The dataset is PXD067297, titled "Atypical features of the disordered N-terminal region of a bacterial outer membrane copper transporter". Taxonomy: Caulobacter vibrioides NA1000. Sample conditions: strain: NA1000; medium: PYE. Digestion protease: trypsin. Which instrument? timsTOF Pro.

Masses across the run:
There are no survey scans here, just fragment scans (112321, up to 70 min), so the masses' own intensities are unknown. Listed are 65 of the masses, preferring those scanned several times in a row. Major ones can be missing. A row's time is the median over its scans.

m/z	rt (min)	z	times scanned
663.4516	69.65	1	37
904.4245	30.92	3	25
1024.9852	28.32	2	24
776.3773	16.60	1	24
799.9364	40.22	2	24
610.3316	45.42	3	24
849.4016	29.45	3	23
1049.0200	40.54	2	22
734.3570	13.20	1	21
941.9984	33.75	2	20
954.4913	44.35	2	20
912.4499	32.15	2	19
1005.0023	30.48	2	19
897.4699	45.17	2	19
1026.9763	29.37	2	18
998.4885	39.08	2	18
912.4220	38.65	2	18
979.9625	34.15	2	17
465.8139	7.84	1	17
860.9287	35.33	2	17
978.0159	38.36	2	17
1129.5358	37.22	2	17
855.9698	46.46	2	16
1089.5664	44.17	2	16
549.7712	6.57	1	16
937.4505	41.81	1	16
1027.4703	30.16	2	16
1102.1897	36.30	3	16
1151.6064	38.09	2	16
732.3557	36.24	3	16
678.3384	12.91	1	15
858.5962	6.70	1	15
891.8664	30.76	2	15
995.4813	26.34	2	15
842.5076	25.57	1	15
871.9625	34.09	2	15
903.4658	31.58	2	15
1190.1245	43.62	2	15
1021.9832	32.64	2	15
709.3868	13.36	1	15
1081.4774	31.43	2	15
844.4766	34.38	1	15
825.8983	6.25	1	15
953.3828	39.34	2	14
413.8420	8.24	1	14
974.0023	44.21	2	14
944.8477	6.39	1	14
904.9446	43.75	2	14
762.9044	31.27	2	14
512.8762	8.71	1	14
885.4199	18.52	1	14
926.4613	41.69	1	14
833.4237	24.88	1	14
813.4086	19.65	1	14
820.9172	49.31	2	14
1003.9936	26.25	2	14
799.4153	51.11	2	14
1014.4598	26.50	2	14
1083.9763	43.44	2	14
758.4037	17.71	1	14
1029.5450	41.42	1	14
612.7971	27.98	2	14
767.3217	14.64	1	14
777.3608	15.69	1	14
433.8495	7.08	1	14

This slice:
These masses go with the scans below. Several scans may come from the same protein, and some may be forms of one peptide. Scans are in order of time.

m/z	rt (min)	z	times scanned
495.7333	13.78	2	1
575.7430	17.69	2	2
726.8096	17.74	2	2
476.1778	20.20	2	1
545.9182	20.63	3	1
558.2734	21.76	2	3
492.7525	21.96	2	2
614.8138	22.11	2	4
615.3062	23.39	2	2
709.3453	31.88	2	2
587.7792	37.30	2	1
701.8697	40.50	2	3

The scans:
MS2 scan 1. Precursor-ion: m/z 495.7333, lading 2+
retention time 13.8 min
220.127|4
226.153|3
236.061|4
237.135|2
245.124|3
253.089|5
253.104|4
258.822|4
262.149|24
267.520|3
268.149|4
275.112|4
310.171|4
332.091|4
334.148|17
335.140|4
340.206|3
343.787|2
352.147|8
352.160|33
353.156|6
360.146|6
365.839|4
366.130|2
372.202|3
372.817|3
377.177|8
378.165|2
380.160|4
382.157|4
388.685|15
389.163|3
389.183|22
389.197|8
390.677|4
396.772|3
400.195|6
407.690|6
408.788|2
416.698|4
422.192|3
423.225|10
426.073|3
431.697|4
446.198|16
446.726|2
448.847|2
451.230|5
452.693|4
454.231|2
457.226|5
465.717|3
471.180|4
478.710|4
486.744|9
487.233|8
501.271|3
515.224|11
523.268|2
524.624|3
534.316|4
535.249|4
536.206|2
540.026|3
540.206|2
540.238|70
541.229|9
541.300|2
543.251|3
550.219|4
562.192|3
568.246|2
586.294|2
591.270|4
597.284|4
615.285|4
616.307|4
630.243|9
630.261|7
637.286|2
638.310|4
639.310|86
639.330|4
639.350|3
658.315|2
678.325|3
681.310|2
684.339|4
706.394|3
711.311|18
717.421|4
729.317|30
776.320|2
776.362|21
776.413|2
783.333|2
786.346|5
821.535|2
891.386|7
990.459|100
Ion assignments: 237.14 = internal HV | 245.12 = y2-NH3 | 253.09 = internal DH | 262.15 = y2 | 334.15 = b3-H2O | 352.16 = b3 | 360.15 = y3-NH3 | 366.13 = internal YDS | 377.18 = y3 | 378.17 = internal VYD | 388.69 = y6++ | 400.20 = internal HVY | 446.20 = y7++ | 451.23 = b4 | 515.22 = internal DHVY | 540.24 = y4 | 639.31 = y5 | 711.31 = b6-H2O | 729.32 = b6 | 776.36 = y6 | 891.39 = y7 | 990.46 = precursor
Proposed sequence: VDHVYDSR 99%
Protein: ATP-dependent Clp protease proteolytic subunit (clpP, B8GX16)

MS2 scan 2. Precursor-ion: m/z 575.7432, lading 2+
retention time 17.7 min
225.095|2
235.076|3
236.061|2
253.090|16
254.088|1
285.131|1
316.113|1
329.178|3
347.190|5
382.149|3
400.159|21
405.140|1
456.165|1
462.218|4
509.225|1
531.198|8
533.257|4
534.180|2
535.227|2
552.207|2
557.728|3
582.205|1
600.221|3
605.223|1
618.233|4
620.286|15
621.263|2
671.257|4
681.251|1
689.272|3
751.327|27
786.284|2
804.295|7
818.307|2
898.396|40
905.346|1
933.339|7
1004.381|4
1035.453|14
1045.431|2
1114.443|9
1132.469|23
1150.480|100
Ion assignments: 225.10 = a2 | 253.09 = b2 | 316.11 = internal ADE | 329.18 = y3-H2O | 347.19 = y3 | 382.15 = b3-H2O | 400.16 = b3 | 405.14 = internal MSAD | 462.22 = y4 | 509.23 = y9-H2O++ | 531.20 = b4 | 533.26 = y5 | 600.22 = b5-H2O | 618.23 = b5 | 620.29 = y6 | 671.26 = b6-H2O | 689.27 = b6 | 751.33 = y7 | 786.28 = b7-H2O | 804.30 = b7 | 898.40 = y8 | 905.35 = a8 | 933.34 = b8 | 1004.38 = b9 | 1035.45 = y9 | 1150.48 = precursor
Proposed sequence: DHFMSADEAK 99%
Protein: ATP-dependent Clp protease proteolytic subunit (clpP, B8GX16)

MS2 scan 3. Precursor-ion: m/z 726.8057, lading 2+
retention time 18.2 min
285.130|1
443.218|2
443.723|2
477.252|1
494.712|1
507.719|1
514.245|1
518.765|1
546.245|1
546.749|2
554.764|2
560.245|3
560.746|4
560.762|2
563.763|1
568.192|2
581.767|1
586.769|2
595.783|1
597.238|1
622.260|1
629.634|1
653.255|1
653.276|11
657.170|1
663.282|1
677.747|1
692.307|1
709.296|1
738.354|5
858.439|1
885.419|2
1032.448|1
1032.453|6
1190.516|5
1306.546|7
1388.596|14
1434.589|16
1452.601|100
Ion assignments: 443.22 = b7++ | 443.72 = b7++ iso1 | 507.72 = b8-H2O++ | 560.25 = b9++ | 560.75 = b9++ iso1 | 568.19 = y5 | 586.77 = b10-H2O++ | 653.28 = b11++ | 738.35 = b6 | 885.42 = b7 | 1032.45 = b8 | 1190.52 = b10 | 1452.60 = precursor
Proposed sequence: TLDRDHFM[Oxidation]SADE 99%
Protein: ATP-dependent Clp protease proteolytic subunit (clpP, B8GX16)

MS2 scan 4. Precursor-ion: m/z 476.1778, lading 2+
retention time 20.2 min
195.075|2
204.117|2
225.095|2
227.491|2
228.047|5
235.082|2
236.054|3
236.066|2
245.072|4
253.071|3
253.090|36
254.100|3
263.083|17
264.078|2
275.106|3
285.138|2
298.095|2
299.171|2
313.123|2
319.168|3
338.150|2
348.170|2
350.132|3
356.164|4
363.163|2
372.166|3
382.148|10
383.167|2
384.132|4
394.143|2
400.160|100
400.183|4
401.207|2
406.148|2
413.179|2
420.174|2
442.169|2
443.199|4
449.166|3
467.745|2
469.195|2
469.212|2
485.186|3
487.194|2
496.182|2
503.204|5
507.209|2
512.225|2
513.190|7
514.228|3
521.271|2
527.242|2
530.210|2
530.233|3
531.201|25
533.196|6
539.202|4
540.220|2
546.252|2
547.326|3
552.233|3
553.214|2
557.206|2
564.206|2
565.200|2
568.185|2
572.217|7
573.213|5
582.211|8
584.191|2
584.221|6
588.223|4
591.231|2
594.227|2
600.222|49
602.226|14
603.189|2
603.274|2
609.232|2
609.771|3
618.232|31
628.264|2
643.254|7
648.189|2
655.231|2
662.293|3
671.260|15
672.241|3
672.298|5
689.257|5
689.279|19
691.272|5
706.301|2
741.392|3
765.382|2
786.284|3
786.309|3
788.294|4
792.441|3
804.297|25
Against scan 2, this peptide measures about 199.13 Da lighter. Recurring here: that scan's b2, b3, b4, b5 and b7.
Ion assignments: 225.10 = a2 | 235.08 = b2-H2O | 253.09 = b2 | 372.17 = a3 | 382.15 = b3-H2O | 400.16 = b3 | 503.20 = a4 | 513.19 = b4-H2O | 531.20 = b4 | 600.22 = b5-H2O | 618.23 = b5 | 671.26 = b6-H2O | 786.28 = b7-H2O | 804.30 = b7
Proposed sequence: DHFMSADE 98%
Protein: ATP-dependent Clp protease proteolytic subunit (clpP, B8GX16)

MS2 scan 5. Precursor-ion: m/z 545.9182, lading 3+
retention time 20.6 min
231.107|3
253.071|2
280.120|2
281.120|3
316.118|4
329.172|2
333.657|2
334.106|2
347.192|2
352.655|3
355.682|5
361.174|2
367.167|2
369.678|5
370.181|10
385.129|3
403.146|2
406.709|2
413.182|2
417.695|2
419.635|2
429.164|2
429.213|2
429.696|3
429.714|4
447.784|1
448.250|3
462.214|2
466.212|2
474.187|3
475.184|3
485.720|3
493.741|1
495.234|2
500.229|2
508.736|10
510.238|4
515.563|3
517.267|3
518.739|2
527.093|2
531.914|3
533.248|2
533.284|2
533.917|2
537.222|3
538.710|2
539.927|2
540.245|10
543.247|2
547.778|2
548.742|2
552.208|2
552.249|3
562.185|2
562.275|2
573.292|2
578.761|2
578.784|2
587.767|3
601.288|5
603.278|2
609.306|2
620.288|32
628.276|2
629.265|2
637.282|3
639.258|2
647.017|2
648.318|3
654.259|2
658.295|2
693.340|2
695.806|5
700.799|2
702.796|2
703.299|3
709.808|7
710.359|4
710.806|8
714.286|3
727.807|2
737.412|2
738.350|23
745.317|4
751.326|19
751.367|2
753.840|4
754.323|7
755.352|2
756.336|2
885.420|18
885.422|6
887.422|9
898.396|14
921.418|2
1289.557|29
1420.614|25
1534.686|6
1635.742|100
Compared with scan 2, this peptide measures about 485.26 Da heavier. Shared peaks include that scan's y3, y4, y5, y6, y7 and y8. Shifted by that mass: scan 2's b2 to 738.35 (b6 here), b3 to 885.42 (b7 here), b7 to 1289.56 (b11 here).
Ion assignments: 347.19 = y3 | 367.17 = y7-H2O++ | 369.68 = b6++ | 403.15 = internal SADE | 462.21 = y4 | 500.23 = b8-NH3++ | 508.74 = b8++ | 533.25 = y5 | 540.25 = precursor-NH3+++ | 543.25 = b9-H2O++ | 552.25 = b9++ | 578.76 = b10-H2O++ | 587.77 = b10++ | 601.29 = b5 | 620.29 = y6 | 700.80 = b12-H2O++ | 702.80 = y12-NH3++ | 709.81 = b12++ | 710.36 = a6 | 738.35 = b6 | 745.32 = b13++ | 751.33 = y7 | 885.42 = b7 | 898.40 = y8 | 1289.56 = b11 | 1534.69 = y13 | 1635.74 = precursor
Proposed sequence: TLDRDHFMSADEAK 99%
Protein: ATP-dependent Clp protease proteolytic subunit (clpP, B8GX16)

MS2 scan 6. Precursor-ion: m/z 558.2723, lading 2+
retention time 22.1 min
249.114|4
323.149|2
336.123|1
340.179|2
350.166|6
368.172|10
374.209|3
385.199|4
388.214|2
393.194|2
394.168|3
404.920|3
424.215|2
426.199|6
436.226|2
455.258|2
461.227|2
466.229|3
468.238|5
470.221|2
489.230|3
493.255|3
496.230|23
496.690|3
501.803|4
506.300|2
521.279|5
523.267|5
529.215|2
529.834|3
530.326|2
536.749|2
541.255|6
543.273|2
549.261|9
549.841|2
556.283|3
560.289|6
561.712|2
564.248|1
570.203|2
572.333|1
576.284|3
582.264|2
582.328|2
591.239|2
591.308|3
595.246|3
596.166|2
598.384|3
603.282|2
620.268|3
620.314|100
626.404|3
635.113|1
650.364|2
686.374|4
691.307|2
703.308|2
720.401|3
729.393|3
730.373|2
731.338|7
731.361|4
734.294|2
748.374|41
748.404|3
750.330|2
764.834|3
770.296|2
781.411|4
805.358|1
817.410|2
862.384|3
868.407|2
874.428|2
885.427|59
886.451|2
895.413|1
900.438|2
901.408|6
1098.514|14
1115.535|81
Ion assignments: 340.18 = a3 | 350.17 = b3-H2O | 368.17 = b3 | 436.23 = y4 | 468.24 = a4 | 496.23 = b4 | 523.27 = y5 | 549.26 = precursor-H2O++ | 603.28 = y6-NH3 | 620.31 = y6 | 730.37 = y7-H2O | 731.34 = y7-NH3 | 748.37 = y7 | 868.41 = y8-NH3 | 885.43 = y8 | 1115.54 = precursor
Proposed sequence: MVHQPSGGFR 99%
Protein: ATP-dependent Clp protease proteolytic subunit (clpP, B8GX16)

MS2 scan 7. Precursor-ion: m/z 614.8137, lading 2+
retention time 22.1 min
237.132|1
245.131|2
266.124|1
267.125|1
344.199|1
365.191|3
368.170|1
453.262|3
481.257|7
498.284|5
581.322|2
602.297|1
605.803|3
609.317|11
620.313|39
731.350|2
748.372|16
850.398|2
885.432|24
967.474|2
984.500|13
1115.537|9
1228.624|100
Compared with scan 6, this peptide measures about 113.08 Da heavier. The peaks in common include that scan's y6, y7 and y8. Shifted by that mass: scan 6's b3 to 481.26 (b4 here), b4 to 609.32 (b5 here).
Ion assignments: 245.13 = b2 | 266.12 = internal HQ | 344.20 = b3 | 365.19 = internal VHQ | 453.26 = a4 | 481.26 = b4 | 581.32 = a5 | 602.30 = y6-H2O | 609.32 = b5 | 620.31 = y6 | 731.35 = y7-NH3 | 748.37 = y7 | 885.43 = y8 | 967.47 = y9-NH3 | 984.50 = y9 | 1115.54 = y10 | 1228.62 = precursor
Proposed sequence: IMVHQPSGGFR 99%
Protein: ATP-dependent Clp protease proteolytic subunit (clpP, B8GX16)

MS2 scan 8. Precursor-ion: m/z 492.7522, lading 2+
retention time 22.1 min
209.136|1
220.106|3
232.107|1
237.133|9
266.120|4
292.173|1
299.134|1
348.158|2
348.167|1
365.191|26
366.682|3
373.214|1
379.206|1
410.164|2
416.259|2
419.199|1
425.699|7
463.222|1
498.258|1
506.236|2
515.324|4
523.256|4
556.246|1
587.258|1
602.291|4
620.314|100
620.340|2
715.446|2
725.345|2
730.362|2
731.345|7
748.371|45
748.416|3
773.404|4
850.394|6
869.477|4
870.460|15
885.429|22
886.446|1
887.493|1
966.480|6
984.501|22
Relative to scan 6, this peptide measures about 131.04 Da lighter. The peaks in common include that scan's y5, y6, y7 and y8. Moved by the same mass: scan 6's b3 to 237.13 (b2 here), b4 to 365.19 (b3 here).
Ion assignments: 209.14 = a2 | 237.13 = b2 | 299.13 = internal PSGG | 348.17 = b3-NH3 | 365.19 = b3 | 379.21 = y3 | 419.20 = y4-NH3 | 506.24 = y5-NH3 | 523.26 = y5 | 602.29 = y6-H2O | 620.31 = y6 | 730.36 = y7-H2O | 731.35 = y7-NH3 | 748.37 = y7 | 885.43 = y8 | 984.50 = precursor
Proposed sequence: VHQPSGGFR 99%
Protein: ATP-dependent Clp protease proteolytic subunit (clpP, B8GX16)

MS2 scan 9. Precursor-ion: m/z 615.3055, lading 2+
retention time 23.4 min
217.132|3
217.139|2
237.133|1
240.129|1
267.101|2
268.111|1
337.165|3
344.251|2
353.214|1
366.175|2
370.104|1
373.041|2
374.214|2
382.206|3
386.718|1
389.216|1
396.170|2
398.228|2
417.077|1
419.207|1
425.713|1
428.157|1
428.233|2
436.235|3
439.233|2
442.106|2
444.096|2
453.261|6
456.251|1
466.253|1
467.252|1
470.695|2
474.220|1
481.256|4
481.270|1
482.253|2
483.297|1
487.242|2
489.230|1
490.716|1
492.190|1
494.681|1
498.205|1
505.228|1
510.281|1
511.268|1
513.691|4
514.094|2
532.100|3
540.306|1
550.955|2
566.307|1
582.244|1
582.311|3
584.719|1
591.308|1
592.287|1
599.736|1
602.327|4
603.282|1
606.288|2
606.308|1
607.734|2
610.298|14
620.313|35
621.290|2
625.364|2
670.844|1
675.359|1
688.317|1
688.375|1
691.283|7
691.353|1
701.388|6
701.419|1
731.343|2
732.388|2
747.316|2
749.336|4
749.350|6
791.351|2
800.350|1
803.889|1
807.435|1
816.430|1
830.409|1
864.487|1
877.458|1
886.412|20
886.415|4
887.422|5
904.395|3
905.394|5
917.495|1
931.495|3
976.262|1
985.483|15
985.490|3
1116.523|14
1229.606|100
Compared with scan 7, the neutral mass is about 0.98 Da heavier. Recurring here: that scan's b4 and y6. Shifted by that mass: scan 7's b5 to 610.30, y7 to 749.35, y8 to 886.42, y9 to 985.48, y10 to 1116.52.
Ion assignments: 217.14 = a2 | 366.18 = y7-H2O++ | 419.21 = y4-NH3 | 436.24 = y4 | 453.26 = a4 | 481.26 = b4 | 592.29 = b5-H2O | 603.28 = y6-NH3 | 606.31 = precursor-H2O++ | 610.30 = b5 | 620.31 = y6 | 731.34 = y7-H2O | 749.35 = y7 | 886.42 = y8 | 985.48 = y9 | 1116.52 = y10 | 1229.61 = precursor
Proposed sequence: IMVHQ[Deamidated]PSGGFR 99%
Protein: ATP-dependent Clp protease proteolytic subunit (clpP, B8GX16)

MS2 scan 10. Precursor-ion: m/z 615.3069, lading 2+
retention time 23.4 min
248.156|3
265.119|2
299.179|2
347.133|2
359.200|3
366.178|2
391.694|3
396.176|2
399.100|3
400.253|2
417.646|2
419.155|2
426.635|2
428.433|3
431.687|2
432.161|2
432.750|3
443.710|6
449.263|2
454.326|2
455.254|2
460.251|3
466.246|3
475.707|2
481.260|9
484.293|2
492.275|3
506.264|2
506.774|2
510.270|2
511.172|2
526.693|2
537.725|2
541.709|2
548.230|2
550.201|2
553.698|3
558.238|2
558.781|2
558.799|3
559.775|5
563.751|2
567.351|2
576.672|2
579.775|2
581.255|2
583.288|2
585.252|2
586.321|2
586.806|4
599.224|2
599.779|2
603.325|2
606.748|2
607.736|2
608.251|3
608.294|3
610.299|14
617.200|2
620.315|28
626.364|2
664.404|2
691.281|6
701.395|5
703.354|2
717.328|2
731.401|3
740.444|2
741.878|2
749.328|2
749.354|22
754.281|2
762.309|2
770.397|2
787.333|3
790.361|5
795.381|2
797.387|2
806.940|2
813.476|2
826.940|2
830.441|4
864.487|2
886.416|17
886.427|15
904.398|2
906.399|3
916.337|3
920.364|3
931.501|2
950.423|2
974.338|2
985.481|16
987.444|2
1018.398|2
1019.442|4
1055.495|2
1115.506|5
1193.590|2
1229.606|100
Same precursor as scan 9 and at about the same time. Shared peaks include that scan's b4, b5, y6, y7, y8 and y9.
Ion assignments: 366.18 = y7-H2O++ | 443.71 = y8++ | 481.26 = b4 | 610.30 = b5 | 620.32 = y6 | 749.35 = y7 | 886.42 = y8 | 985.48 = y9 | 1055.50 = b10 | 1229.61 = precursor
Proposed sequence: IMVHQ[Deamidated]PSGGFR 99%
Protein: ATP-dependent Clp protease proteolytic subunit (clpP, B8GX16)

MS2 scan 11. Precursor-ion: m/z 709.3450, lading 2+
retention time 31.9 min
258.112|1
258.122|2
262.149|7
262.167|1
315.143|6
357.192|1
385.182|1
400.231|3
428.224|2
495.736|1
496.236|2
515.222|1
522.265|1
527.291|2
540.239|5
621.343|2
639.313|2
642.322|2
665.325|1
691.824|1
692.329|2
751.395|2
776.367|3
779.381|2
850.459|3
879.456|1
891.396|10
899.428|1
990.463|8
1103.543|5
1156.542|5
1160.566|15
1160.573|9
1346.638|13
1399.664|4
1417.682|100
Compared with scan 1, the neutral mass is about 427.22 Da heavier. The peaks in common include that scan's y2, y4, y5, y6 and y7. Moved by the same mass: that scan's b3 to 779.38 (b7 here), b6 to 1156.54 (b10 here).
Ion assignments: 258.12 = b2 | 262.15 = y2 | 315.14 = b3 | 357.19 = internal WGL | 400.23 = a4 | 428.22 = b4 | 495.74 = y8++ | 515.22 = internal DHVY | 527.29 = b5 | 540.24 = y4 | 639.31 = y5 | 642.32 = b6 | 665.33 = y11-NH3++ | 776.37 = y6 | 779.38 = b7 | 891.40 = y7 | 990.46 = y8 | 1103.54 = y9 | 1156.54 = b10 | 1160.57 = y10 | 1346.64 = y11 | 1417.68 = precursor
Proposed sequence: AWGLVDHVYDSR 99%
Protein: ATP-dependent Clp protease proteolytic subunit (clpP, B8GX16)

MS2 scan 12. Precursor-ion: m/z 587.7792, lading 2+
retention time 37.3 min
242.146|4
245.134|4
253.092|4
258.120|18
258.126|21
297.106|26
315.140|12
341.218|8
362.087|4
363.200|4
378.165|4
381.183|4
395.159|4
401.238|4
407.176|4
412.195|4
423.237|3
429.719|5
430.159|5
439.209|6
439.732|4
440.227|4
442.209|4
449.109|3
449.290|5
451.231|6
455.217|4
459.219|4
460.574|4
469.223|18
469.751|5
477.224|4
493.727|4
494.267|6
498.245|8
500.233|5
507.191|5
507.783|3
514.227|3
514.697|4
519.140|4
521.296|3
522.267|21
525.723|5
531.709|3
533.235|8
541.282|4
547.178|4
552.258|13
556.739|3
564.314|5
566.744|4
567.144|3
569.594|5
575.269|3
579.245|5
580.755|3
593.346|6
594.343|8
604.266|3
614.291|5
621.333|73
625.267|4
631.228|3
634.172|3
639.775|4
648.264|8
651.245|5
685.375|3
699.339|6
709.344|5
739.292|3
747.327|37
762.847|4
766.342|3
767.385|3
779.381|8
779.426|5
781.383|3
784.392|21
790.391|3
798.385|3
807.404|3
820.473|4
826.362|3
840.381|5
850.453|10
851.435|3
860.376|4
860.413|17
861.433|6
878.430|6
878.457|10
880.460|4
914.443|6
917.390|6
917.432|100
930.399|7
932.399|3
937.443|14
Compared with scan 11, the neutral mass is about 243.13 Da lighter. Recurring here: scan 11's b2, b3 and b7. Moved by the same mass: that scan's y4 to 297.11 (y2 here), y6 to 533.24 (y4 here), y7 to 648.26 (y5 here), y8 to 747.33 (y6 here), y9 to 860.41 (y7 here).
Ion assignments: 258.13 = b2 | 297.11 = y2 | 315.14 = b3 | 378.17 = y3-H2O | 381.18 = b7-H2O++ | 439.73 = b8++ | 451.23 = internal VDHV | 459.22 = y8++ | 533.24 = y4 | 552.26 = y9++ | 648.26 = y5 | 747.33 = y6 | 779.38 = b7 | 850.45 = a8 | 860.41 = y7 | 878.46 = b8 | 917.43 = y8
Proposed sequence: AWGLVDHVYD 99%
Protein: ATP-dependent Clp protease proteolytic subunit (clpP, B8GX16)

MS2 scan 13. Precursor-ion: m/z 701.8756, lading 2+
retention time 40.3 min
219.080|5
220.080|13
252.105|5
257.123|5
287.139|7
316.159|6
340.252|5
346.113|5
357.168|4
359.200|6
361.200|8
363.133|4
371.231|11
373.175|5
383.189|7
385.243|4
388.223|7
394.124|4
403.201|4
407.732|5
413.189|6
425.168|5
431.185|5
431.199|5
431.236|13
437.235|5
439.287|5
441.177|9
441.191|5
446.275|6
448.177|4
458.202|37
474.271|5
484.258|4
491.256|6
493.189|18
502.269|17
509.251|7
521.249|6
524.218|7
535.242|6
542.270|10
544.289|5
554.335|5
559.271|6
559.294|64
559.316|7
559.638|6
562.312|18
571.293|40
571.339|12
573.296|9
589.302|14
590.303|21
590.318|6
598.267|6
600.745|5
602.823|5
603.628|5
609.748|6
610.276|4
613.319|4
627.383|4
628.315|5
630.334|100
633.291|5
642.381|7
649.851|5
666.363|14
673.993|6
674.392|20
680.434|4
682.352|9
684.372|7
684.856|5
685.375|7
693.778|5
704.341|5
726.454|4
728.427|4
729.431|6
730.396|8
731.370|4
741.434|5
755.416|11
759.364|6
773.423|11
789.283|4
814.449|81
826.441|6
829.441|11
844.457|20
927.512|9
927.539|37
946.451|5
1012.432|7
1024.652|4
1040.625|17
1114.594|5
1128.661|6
Ion assignments: 219.08 = b2 | 257.12 = internal AGQ | 363.13 = b4 | 371.23 = internal GSLL | 407.73 = y9++ | 431.24 = y4 | 458.20 = b5-H2O | 502.27 = y5 | 542.27 = y6-NH3 | 559.29 = y6 | 571.29 = b6-H2O | 589.30 = b6 | 630.33 = y7 | 649.85 = y14-NH3++ | 684.37 = b7-H2O | 755.42 = b8-H2O | 773.42 = b8 | 814.45 = y9 | 826.44 = b9-H2O | 844.46 = b9 | 927.54 = y10 | 1040.63 = y11
Proposed sequence: SMGSLLLAAGAAGQR 99%
Protein: ATP-dependent Clp protease proteolytic subunit (clpP, B8GX16)

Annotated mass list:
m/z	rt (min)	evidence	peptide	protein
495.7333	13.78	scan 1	VDHVYDSR	clpP
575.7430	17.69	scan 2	DHFMSADEAK	clpP
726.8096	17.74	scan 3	TLDRDHFM[Oxidation]SADE	clpP
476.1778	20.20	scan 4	DHFMSADE	clpP
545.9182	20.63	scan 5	TLDRDHFMSADEAK	clpP
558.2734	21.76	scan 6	MVHQPSGGFR	clpP
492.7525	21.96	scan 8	VHQPSGGFR	clpP
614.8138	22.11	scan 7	IMVHQPSGGFR	clpP
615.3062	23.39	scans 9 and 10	IMVHQ[Deamidated]PSGGFR	clpP
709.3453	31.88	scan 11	AWGLVDHVYDSR	clpP
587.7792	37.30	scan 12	AWGLVDHVYD	clpP
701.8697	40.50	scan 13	SMGSLLLAAGAAGQR	clpP

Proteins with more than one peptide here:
- Scans 1, 2, 3, 4, 5, 6, 7, 8, 9, 10, 11, 12 and 13: 11 peptides of ATP-dependent Clp protease proteolytic subunit (clpP, B8GX16). These scans cover residues 106-120, 128-138 and 176-201 of its 209 residues.